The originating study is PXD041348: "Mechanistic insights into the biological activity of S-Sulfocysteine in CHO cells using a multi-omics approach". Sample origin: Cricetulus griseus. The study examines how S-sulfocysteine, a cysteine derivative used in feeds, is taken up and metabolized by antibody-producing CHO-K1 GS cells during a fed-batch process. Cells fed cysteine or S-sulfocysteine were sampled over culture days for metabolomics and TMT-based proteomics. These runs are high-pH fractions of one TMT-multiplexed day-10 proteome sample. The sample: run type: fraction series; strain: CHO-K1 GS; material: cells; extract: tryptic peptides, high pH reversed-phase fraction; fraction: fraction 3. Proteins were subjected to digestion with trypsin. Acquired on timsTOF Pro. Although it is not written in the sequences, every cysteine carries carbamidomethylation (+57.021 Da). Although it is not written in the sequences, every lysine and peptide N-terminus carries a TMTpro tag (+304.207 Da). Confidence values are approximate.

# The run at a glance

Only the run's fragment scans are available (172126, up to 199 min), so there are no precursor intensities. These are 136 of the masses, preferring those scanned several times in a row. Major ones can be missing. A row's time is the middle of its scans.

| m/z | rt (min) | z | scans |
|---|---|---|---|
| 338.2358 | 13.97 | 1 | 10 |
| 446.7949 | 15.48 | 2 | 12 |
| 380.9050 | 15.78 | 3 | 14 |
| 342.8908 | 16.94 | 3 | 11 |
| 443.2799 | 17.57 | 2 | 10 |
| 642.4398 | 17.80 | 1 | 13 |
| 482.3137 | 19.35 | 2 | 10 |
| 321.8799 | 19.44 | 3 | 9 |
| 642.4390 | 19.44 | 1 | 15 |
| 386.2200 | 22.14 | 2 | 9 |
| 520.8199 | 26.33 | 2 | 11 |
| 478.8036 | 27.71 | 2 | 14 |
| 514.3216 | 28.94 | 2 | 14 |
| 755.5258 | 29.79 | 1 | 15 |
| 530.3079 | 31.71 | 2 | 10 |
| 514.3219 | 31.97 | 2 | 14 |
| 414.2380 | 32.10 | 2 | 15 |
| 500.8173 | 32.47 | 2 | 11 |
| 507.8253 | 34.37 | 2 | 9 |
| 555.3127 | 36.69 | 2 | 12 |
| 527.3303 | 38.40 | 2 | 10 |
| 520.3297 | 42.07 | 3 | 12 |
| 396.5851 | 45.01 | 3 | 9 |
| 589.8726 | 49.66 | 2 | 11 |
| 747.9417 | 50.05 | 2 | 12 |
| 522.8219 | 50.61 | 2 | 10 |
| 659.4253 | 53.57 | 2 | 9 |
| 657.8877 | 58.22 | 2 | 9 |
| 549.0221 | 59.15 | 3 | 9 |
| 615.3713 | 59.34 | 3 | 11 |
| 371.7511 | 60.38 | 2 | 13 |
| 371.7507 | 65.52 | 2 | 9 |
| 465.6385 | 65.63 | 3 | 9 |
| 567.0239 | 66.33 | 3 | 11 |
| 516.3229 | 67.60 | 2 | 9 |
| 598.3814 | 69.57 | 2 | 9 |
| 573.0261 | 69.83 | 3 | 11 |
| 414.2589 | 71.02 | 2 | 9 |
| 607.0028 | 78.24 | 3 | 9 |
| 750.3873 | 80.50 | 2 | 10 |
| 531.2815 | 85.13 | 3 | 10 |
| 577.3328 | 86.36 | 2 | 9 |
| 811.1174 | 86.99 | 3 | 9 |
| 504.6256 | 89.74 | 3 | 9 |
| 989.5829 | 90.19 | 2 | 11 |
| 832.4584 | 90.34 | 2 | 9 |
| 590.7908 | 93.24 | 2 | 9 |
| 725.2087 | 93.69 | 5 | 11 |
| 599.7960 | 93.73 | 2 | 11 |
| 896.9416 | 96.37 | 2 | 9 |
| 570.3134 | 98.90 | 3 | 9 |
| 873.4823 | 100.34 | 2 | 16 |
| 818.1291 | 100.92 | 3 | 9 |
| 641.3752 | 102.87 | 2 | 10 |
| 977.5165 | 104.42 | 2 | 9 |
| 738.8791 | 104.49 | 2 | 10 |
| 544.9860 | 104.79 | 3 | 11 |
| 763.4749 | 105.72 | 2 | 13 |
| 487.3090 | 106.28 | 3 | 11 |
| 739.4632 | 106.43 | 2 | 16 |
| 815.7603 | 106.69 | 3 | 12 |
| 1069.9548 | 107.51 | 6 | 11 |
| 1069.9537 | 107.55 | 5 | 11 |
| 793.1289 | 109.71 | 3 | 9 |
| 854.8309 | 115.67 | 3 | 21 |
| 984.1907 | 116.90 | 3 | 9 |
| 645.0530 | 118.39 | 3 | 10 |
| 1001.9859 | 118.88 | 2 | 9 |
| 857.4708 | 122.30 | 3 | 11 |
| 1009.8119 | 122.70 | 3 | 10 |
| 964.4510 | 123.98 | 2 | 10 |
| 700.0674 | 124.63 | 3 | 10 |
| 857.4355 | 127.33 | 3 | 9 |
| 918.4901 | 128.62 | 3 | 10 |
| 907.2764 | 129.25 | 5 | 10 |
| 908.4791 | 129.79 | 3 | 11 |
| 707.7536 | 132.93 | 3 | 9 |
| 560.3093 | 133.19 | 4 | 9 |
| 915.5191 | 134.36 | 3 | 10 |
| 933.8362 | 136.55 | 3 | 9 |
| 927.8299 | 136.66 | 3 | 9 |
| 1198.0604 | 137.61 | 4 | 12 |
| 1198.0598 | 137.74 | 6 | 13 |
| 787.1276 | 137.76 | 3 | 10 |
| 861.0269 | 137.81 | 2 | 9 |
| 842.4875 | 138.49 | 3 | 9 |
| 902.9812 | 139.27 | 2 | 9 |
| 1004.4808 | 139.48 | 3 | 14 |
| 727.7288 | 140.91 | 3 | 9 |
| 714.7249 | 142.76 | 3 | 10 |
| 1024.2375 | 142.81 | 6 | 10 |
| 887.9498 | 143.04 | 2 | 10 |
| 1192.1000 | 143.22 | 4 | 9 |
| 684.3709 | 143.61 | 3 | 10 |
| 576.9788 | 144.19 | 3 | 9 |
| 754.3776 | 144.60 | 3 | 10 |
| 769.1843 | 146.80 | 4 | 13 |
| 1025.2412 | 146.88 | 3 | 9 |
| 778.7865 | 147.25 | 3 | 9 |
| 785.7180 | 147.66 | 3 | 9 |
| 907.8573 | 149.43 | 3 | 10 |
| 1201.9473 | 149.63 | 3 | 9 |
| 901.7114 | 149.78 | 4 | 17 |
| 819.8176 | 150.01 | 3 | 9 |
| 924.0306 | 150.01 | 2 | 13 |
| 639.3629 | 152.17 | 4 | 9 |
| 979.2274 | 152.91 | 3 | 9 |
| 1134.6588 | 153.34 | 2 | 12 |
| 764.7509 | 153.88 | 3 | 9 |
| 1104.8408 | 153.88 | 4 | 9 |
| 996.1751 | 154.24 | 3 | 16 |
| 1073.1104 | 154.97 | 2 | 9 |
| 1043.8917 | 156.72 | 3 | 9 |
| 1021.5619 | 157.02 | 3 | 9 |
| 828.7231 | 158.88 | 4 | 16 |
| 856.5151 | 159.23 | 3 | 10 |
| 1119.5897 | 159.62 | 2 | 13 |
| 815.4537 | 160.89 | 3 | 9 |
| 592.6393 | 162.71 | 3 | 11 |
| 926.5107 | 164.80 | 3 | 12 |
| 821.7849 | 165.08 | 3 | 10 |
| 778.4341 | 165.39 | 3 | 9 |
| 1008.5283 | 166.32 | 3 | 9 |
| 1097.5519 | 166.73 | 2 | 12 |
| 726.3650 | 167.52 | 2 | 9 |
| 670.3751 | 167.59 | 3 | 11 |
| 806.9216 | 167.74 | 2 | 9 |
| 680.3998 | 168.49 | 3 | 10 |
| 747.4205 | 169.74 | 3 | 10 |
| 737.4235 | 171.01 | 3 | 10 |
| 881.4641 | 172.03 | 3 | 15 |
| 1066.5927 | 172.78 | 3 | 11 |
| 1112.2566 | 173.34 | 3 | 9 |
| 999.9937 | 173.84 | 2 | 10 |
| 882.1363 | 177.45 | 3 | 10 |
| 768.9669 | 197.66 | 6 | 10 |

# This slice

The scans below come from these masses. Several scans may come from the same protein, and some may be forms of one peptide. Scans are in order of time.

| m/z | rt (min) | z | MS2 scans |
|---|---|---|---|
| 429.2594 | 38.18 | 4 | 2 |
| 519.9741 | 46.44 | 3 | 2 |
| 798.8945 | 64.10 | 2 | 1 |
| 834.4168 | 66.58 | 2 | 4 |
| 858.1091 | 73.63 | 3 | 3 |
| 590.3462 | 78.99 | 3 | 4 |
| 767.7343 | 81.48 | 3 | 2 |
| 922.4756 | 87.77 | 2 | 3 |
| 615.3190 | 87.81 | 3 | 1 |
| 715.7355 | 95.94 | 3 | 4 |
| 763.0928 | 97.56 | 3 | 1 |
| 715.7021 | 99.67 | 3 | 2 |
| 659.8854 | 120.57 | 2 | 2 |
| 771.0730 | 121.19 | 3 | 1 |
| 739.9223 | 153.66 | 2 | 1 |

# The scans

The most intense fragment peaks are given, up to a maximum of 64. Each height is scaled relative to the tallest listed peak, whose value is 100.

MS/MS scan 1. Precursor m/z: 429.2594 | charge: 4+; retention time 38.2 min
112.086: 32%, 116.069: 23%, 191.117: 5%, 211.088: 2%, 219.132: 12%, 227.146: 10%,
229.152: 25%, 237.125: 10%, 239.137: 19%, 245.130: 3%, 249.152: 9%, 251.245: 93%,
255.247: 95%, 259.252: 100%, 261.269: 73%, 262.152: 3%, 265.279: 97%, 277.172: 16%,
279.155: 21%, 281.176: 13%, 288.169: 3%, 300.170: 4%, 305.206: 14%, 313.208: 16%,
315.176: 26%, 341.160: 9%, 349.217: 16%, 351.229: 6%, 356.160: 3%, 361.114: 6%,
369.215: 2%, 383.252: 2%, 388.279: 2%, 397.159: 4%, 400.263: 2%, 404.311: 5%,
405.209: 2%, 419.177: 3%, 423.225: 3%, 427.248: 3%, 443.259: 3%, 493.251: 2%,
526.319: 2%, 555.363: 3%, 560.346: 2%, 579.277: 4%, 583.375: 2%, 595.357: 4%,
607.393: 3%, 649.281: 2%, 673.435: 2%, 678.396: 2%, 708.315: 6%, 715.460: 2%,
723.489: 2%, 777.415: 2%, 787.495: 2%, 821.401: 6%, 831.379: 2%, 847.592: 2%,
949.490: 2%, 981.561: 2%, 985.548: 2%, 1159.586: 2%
Annotated peaks:
mz,ion
262.152,y2
579.277,y5
708.315,y6
821.401,y7
112.086,imm R-NH3
Possible peptides:
1) RKLESTESR (strong)
From: Prelamin-A/C (Lmna, A0A9J7J7R1)

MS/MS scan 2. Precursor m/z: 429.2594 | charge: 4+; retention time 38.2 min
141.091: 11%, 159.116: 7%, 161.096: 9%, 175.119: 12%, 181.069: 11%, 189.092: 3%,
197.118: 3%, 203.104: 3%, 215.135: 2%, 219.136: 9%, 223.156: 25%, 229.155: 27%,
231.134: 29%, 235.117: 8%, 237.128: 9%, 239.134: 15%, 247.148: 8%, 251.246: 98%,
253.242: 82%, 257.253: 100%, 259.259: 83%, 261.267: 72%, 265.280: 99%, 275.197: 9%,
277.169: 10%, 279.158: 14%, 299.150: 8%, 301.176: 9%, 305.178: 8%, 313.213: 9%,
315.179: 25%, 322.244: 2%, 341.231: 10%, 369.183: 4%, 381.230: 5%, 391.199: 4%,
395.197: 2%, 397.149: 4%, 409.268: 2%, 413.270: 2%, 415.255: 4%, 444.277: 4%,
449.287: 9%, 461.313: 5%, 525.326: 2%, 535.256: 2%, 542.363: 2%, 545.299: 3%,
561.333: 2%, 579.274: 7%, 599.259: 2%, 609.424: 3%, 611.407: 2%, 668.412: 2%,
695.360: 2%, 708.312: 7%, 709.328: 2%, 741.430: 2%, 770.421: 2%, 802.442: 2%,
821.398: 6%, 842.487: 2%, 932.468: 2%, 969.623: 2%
Same precursor as scan 1 and at about the same time. Recurring here: that scan's y5, y6 and y7.
Annotated peaks:
mz,ion
175.119,y1
391.199,y3
579.274,y5
708.312,y6
821.398,y7
461.313,b1
Possible peptides:
1) RKLESTESR (strong)
From: Prelamin-A/C (Lmna, A0A9J7J7R1)

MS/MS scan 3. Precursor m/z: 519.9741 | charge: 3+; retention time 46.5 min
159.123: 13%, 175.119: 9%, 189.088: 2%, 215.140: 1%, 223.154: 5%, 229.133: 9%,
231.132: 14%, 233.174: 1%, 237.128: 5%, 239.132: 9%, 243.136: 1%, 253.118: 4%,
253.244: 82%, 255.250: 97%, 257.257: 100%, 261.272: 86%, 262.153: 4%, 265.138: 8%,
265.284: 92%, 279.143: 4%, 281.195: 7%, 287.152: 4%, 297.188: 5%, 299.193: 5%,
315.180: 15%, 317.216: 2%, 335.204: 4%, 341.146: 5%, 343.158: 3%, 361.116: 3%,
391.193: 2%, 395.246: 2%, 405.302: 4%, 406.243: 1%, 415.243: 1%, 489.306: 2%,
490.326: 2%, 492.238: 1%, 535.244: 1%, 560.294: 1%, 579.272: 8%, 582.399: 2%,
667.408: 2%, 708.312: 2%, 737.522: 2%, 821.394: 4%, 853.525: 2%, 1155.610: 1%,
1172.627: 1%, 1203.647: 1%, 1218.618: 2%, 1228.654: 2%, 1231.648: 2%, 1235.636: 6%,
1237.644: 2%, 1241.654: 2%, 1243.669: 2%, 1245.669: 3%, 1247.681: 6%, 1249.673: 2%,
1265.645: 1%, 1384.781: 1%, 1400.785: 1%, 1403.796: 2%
Against scan 1, this peptide measures about 156.11 Da lighter. The peaks in common include that scan's y2, y5, y6 and y7.
Annotated peaks:
mz,ion
175.119,y1
262.153,y2
391.193,y3
492.238,y4
579.272,y5
708.312,y6
821.394,y7
737.522,b1
490.326,b3++
Possible peptides:
1) KLESTESR (strong)
From: Prelamin-A/C (Lmna, A0A9J7J7R1)

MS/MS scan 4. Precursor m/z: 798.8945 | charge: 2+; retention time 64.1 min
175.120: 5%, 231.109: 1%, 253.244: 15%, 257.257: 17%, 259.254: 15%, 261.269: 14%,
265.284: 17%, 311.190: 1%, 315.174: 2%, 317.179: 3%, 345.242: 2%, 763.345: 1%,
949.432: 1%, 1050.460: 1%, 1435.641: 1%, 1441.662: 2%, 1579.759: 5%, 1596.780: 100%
Annotated peaks:
mz,ion
175.120,y1
763.345,y7
949.432,y8
1050.460,y9
1596.780,p
Possible peptides:
1) QNTWGCGNSLR (strong)
From: Prelamin-A/C (Lmna, A0A9J7J7R1)

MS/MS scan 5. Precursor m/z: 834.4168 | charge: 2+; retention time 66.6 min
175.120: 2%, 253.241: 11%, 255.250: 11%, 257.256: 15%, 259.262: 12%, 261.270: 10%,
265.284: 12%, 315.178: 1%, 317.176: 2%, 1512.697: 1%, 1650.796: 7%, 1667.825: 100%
Annotated peaks:
mz,ion
175.120,y1
1667.825,p
Possible peptides:
1) AQNTWGCGNSLR (weak)
From: Prelamin-A/C (Lmna, A0A9J7J7R1), if the peptide is right

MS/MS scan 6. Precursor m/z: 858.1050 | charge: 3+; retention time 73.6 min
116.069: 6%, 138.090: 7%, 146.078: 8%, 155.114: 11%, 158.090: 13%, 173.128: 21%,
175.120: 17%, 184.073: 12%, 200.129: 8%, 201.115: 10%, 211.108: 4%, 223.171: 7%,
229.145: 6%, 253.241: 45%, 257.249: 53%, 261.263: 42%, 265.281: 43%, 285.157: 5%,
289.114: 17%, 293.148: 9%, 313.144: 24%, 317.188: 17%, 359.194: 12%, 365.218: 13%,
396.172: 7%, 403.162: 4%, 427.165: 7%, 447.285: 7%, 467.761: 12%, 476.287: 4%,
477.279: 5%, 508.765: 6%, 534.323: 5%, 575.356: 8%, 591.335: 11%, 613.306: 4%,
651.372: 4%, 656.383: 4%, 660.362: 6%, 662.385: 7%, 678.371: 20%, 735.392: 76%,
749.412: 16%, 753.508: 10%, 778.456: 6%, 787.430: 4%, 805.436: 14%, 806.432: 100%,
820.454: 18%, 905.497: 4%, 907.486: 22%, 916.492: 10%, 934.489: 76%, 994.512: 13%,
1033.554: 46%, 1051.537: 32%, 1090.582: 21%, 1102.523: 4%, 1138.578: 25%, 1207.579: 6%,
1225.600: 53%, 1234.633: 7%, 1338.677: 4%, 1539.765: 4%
Annotated peaks:
mz,ion
175.120,y1
476.287,y4
575.356,y5
662.385,y6
749.412,y7
820.454,y8
907.486,y9
994.512,y10
1051.537,y11
1138.578,y12
1225.600,y13
613.306,y13++
1338.677,y14
1539.765,y17
447.285,b2
534.323,b3
591.335,b4
678.371,b5
735.392,b6
806.432,b7
934.489,b8
1033.554,b9
1090.582,b10
1234.633,b12
158.090,y1-NH3
1207.579,y13-H2O
660.362,b5-H2O
916.492,b8-H2O
285.157,int QVG
289.114,int SGSG
Possible peptides:
1) AASGSGAQVGGSISSGSSASSVTVTR (very strong)
From: Prelamin-A/C (Lmna, A0A9J7J7R1)

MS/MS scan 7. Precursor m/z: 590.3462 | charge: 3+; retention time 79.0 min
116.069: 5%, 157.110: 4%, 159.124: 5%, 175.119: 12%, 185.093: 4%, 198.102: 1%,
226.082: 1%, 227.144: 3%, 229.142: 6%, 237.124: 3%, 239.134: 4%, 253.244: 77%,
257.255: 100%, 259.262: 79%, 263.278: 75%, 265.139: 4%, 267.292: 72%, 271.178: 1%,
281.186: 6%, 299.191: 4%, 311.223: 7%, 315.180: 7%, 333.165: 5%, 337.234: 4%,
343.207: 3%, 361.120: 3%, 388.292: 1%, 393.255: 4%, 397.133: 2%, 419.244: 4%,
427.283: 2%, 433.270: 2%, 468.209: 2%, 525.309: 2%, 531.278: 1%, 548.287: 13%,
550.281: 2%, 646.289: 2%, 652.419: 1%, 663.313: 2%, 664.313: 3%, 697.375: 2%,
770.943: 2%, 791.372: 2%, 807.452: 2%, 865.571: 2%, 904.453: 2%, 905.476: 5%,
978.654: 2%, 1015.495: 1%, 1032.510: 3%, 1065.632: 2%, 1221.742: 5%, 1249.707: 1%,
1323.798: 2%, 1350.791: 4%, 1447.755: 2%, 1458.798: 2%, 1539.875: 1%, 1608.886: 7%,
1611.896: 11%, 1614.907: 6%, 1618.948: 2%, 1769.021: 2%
Annotated peaks:
mz,ion
175.119,y1
419.244,y3
548.287,y4
663.313,y5
791.372,y6
904.453,y7
1032.510,y8
865.571,b2
978.654,b3
1221.742,b5
1350.791,b6
157.110,y1-H2O
271.178,y2-NH3
646.289,y5-NH3
1015.495,y8-NH3
1769.021,p
Possible peptides:
1) KQLQDEMLR (strong)
From: Prelamin-A/C (Lmna, A0A9J7J7R1)

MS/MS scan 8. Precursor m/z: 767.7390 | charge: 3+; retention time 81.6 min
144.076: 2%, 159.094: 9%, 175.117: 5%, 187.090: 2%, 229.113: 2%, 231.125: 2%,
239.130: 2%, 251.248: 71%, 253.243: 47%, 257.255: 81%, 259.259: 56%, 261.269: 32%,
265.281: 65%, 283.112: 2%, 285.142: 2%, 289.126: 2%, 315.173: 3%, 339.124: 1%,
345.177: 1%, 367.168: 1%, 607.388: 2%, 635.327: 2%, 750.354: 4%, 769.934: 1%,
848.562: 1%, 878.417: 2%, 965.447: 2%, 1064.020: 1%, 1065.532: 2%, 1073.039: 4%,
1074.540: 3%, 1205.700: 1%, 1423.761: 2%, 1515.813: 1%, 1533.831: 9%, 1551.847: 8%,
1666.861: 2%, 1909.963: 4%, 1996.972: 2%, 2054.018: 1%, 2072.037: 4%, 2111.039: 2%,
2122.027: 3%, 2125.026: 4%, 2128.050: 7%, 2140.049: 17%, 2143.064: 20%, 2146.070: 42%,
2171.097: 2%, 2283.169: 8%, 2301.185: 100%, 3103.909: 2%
Annotated peaks:
mz,ion
175.117,y1
848.562,y4
1205.700,y7
1423.761,y9
1551.847,y10
1666.861,y11
1909.963,y13
635.327,b3
750.354,b4
878.417,b5
965.447,b6
1533.831,y10-H2O
2301.185,p
159.094,imm W
Possible peptides:
1) SNEDQSMGNWQIKR (strong)
From: Prelamin-A/C (Lmna, A0A9J7J7R1)

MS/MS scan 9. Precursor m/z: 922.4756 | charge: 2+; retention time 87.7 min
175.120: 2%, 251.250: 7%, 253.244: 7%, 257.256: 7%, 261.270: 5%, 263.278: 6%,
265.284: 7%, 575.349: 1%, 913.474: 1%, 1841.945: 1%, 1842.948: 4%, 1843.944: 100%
Annotated peaks:
mz,ion
175.120,y1
575.349,y5
913.474,p-H2O++
1843.944,p
Possible peptides:
1) SVGGSGGGSFGDSLVTR (weak)
From: Prelamin-A/C (Lmna, A0A9J7J7R1), if the peptide is right

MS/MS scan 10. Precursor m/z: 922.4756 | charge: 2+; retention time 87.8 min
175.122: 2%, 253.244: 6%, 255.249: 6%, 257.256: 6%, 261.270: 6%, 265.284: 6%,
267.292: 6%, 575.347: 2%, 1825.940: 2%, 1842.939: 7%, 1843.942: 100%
Annotated peaks:
mz,ion
175.122,y1
575.347,y5
1843.942,p
Possible peptides:
1) SVGGSGGGSFGDSLVTR (weak)
From: Prelamin-A/C (Lmna, A0A9J7J7R1), if the peptide is right

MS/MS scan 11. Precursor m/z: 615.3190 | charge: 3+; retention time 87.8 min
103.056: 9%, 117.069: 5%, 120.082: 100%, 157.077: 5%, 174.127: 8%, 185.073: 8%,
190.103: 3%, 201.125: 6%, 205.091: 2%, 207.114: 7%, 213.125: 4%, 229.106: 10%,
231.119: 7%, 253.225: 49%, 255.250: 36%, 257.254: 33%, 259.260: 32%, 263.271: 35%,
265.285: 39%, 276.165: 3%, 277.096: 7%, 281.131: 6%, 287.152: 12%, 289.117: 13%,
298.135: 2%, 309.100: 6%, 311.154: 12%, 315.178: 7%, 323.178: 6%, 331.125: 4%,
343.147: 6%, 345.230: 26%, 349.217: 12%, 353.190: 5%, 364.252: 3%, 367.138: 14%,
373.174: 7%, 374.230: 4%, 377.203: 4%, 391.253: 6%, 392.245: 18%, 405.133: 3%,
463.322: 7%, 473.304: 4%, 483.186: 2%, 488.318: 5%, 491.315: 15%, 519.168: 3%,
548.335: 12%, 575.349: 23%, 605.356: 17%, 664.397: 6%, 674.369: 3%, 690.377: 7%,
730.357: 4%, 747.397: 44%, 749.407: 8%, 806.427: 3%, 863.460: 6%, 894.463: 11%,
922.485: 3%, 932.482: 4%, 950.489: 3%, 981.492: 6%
Annotated peaks:
mz,ion
276.165,y2
488.318,y4
575.349,y5
690.377,y6
747.397,y7
894.463,y8
981.492,y9
392.245,b1
491.315,b2
548.335,b3
605.356,b4
749.407,b6
806.427,b7
863.460,b8
950.489,b9
473.304,b2-H2O
674.369,b5-H2O
932.482,b9-H2O
364.252,a1
463.322,a2
922.485,a9
120.082,imm F
Possible peptides:
1) SVGGSGGGSFGDSLVTR (very strong)
From: Prelamin-A/C (Lmna, A0A9J7J7R1)

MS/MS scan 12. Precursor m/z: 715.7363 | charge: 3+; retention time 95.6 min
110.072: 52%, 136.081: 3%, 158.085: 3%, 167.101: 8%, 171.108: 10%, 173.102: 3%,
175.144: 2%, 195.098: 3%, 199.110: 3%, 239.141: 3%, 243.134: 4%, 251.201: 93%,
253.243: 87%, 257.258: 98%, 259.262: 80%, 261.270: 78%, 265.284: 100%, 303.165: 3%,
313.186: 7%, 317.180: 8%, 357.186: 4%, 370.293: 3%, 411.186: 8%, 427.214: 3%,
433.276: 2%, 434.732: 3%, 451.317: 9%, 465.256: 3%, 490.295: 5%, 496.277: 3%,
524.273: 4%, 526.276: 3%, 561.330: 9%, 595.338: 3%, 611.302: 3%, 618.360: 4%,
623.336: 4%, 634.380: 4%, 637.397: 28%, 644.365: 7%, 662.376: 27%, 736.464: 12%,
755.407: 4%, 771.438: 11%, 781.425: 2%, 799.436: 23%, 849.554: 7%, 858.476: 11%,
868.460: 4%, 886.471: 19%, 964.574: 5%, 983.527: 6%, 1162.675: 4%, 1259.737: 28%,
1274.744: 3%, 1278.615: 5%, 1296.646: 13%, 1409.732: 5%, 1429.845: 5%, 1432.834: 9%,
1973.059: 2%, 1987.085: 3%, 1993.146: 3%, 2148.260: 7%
Annotated peaks:
mz,ion
451.317,y1
637.397,y2
736.464,y3
849.554,y4
964.574,y5
1162.675,y7
1259.737,y8
433.276,b2
490.295,b3
561.330,b4
662.376,b5
799.436,b6
886.471,b7
983.527,b8
1296.646,b11
1409.732,b12
644.365,b5-H2O
781.425,b6-H2O
868.460,b7-H2O
434.732,b7-H2O++
634.380,a5
771.438,a6
858.476,a7
411.186,int PPTD
427.214,int PTDL
524.273,int PPTDL
623.336,int PPTDLV
110.072,imm H
Possible peptides:
1) GAGATHSPPTDLVWK (very strong)
From: Prelamin-A/C (Lmna, A0A9J7J7R1)

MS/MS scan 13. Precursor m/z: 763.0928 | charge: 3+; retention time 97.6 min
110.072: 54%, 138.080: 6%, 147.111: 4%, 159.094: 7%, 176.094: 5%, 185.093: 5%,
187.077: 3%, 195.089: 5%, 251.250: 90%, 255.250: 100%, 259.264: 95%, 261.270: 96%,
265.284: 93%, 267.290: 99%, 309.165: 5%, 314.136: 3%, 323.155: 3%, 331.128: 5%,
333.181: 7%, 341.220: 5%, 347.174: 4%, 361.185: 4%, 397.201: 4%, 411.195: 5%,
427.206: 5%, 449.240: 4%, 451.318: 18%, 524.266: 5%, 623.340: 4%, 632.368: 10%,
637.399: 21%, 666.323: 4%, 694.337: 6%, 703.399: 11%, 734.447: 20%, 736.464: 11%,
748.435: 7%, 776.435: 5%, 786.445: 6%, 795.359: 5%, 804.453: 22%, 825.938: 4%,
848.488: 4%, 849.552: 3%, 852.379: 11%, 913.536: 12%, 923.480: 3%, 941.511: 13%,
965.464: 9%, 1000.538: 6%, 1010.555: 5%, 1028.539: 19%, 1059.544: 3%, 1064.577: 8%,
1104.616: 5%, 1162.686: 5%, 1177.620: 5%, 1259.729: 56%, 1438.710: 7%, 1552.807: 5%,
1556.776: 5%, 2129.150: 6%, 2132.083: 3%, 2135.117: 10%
Compared with scan 12, the neutral mass is about 142.07 Da heavier. The peaks in common include scan 12's y1, y2, y3, y4, y7 and y8. Moved by the same mass: scan 12's b3 to 632.368 (b5 here), b4 to 703.399 (b6 here), b5 to 804.453 (b7 here), b6 to 941.511 (b8 here), b7 to 1028.539 (b9 here).
Annotated peaks:
mz,ion
451.318,y1
637.399,y2
736.464,y3
849.552,y4
1162.686,y7
1259.729,y8
632.368,b5
703.399,b6
804.453,b7
941.511,b8
1028.539,b9
1438.710,b13
825.938,b15++
786.445,b7-H2O
314.136,int PTD
623.340,int PPTDLV
110.072,imm H
159.094,imm W
Possible peptides:
1) AAGAGATHSPPTDLVWK (very strong)
From: Prelamin-A/C (Lmna, A0A9J7J7R1)

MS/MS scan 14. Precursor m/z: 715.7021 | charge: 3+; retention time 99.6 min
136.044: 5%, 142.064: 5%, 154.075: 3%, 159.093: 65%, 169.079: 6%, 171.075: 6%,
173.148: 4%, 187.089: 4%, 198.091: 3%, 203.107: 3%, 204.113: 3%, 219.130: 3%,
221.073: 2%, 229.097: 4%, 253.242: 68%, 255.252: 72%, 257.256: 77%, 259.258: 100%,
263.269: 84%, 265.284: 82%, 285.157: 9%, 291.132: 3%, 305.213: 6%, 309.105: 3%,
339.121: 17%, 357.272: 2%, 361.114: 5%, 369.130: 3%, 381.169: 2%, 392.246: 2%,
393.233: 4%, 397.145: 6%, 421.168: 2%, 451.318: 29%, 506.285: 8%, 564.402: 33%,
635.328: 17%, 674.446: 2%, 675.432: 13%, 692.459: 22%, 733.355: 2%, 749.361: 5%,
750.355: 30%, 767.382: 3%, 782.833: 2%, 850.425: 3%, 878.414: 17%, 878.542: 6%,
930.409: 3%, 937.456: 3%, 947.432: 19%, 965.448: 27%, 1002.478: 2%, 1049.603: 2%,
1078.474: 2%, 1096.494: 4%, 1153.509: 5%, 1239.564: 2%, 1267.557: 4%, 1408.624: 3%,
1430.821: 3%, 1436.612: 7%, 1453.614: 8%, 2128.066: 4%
Relative to scan 8, this peptide measures about 156.11 Da lighter. The peaks in common include scan 8's b3, b4, b5 and b6. Shifted by that mass: that scan's y4 to 692.459 (y3 here), y7 to 1049.603 (y6 here).
Annotated peaks:
mz,ion
451.318,y1
564.402,y2
692.459,y3
878.542,y4
1049.603,y6
392.246,b1
506.285,b2
635.328,b3
750.355,b4
878.414,b5
965.448,b6
1096.494,b7
1153.509,b8
1267.557,b9
1453.614,b10
674.446,y3-H2O
675.432,y3-NH3
947.432,b6-H2O
1078.474,b7-H2O
1436.612,b10-NH3
850.425,a5
937.456,a6
159.093,imm W
305.213,whole tag
Possible peptides:
1) SNEDQSMGNWQIK (very strong)
From: Prelamin-A/C (Lmna, A0A9J7J7R1)

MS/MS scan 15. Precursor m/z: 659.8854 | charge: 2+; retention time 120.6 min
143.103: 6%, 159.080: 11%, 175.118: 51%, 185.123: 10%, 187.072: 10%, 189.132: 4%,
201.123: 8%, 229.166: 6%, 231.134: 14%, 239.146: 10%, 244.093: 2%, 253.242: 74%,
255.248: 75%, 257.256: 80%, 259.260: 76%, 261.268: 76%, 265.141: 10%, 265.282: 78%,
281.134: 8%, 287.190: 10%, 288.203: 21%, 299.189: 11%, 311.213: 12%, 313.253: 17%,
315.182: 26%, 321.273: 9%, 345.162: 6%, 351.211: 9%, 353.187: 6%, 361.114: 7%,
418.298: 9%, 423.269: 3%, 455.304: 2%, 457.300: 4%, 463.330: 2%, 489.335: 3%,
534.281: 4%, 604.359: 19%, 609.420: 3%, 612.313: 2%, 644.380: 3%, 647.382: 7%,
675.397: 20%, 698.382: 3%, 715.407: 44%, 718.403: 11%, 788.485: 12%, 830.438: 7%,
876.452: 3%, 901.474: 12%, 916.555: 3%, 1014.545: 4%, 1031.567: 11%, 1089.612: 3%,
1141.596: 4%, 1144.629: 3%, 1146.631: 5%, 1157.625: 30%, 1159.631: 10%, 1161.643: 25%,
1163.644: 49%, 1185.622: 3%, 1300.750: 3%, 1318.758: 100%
Annotated peaks:
mz,ion
175.118,y1
288.203,y2
644.380,y5
715.407,y6
830.438,y7
901.474,y8
418.298,b1
489.335,b2
604.359,b3
675.397,b4
788.485,b5
916.555,b6
1031.567,b7
698.382,y6-NH3
1014.545,b7-NH3
1318.758,p
Possible peptides:
1) LADALQDLR (very strong)
From: Prelamin-A/C (Lmna, A0A9J7J7R1)

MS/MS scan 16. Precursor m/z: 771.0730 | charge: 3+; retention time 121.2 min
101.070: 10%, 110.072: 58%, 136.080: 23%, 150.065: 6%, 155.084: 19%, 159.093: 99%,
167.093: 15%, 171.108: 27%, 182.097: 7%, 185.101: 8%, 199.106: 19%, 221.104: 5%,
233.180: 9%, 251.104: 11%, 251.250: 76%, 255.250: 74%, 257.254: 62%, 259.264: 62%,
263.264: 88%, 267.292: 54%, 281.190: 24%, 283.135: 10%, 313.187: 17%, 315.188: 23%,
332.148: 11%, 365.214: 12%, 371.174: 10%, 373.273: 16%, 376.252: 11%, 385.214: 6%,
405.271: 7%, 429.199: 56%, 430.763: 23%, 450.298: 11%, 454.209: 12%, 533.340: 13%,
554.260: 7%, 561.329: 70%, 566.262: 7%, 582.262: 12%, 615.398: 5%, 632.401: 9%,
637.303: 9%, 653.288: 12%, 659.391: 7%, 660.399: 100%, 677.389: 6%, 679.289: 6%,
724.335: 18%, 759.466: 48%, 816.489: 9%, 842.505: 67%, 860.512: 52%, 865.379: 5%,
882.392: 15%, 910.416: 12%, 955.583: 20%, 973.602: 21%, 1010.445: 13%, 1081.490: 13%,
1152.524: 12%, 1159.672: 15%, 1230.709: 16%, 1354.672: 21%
Annotated peaks:
mz,ion
332.148,y3
429.199,y4
653.288,y6
882.392,y9
1010.445,y11
1081.490,y12
1152.524,y13
376.252,b1
561.329,b3
660.399,b4
759.466,b5
860.512,b6
973.602,b7
1159.672,b8
1230.709,b9
842.505,b6-H2O
955.583,b7-H2O
405.271,a2
533.340,a3
632.401,a4
199.106,int PT
101.070,imm Q
110.072,imm H
159.093,imm W
Possible peptides:
1) AGQVVTIWAAGAGATHSPPTD (very strong)
From: Prelamin-A/C (Lmna, A0A9J7J7R1)

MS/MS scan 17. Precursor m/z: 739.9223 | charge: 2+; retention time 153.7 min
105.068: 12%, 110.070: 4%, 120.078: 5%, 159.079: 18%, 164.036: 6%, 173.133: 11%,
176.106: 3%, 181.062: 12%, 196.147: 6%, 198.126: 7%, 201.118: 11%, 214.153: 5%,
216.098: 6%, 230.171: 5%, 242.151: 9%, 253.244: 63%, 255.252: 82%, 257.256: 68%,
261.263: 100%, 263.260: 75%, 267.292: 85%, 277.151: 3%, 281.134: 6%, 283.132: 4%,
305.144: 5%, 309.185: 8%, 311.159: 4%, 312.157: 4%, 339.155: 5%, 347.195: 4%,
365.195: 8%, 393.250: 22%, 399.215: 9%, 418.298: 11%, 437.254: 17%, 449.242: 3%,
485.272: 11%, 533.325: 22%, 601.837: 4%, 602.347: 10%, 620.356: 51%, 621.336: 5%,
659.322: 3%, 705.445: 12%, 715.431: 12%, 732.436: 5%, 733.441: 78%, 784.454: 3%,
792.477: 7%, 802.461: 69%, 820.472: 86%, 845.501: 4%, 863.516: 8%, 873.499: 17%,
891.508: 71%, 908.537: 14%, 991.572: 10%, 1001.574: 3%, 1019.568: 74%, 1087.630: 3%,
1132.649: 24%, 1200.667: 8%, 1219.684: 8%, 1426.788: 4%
Annotated peaks:
mz,ion
347.195,y3
418.298,b1
533.325,b2
620.356,b3
733.441,b4
820.472,b5
891.508,b6
1019.568,b7
1132.649,b8
1219.684,b9
242.151,y2-H2O
602.347,b3-H2O
715.431,b4-H2O
802.461,b5-H2O
873.499,b6-H2O
705.445,a4
792.477,a5
863.516,a6
991.572,a7
216.098,int SQ
Possible peptides:
1) IDSLSAQLSQL (very strong)
From: Prelamin-A/C (Lmna, A0A9J7J7R1)

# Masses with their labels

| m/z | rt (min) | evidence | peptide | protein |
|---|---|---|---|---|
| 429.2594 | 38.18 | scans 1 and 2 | RKLESTESR | Lmna |
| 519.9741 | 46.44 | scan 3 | KLESTESR | Lmna |
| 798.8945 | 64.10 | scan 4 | QNTWGCGNSLR | Lmna |
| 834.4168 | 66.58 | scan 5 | AQNTWGCGNSLR (uncertain) | Lmna, if the peptide is right |
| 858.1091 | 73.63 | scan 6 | AASGSGAQVGGSISSGSSASSVTVTR | Lmna |
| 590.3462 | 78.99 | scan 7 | KQLQDEMLR | Lmna |
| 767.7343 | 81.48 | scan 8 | SNEDQSMGNWQIKR | Lmna |
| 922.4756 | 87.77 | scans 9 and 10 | SVGGSGGGSFGDSLVTR (uncertain) | Lmna, if the peptide is right |
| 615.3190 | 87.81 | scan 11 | SVGGSGGGSFGDSLVTR | Lmna |
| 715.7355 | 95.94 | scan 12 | GAGATHSPPTDLVWK | Lmna |
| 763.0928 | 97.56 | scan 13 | AAGAGATHSPPTDLVWK | Lmna |
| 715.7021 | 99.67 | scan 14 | SNEDQSMGNWQIK | Lmna |
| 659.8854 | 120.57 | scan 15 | LADALQDLR | Lmna |
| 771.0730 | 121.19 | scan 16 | AGQVVTIWAAGAGATHSPPTD | Lmna |
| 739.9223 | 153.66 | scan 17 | IDSLSAQLSQL | Lmna |

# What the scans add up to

- Scans 1, 2, 3, 4, 6, 7, 8, 11, 12, 13, 14, 15, 16 and 17: 13 peptides of Prelamin-A/C (Lmna, A0A9J7J7R1). These scans cover residues 231-239, 291-299, 349-359, 469-477, 508-521, 541-565, 567-577, 648-673 and 677-693 of its 713 residues. Scans 5, 9 and 10 may belong here too.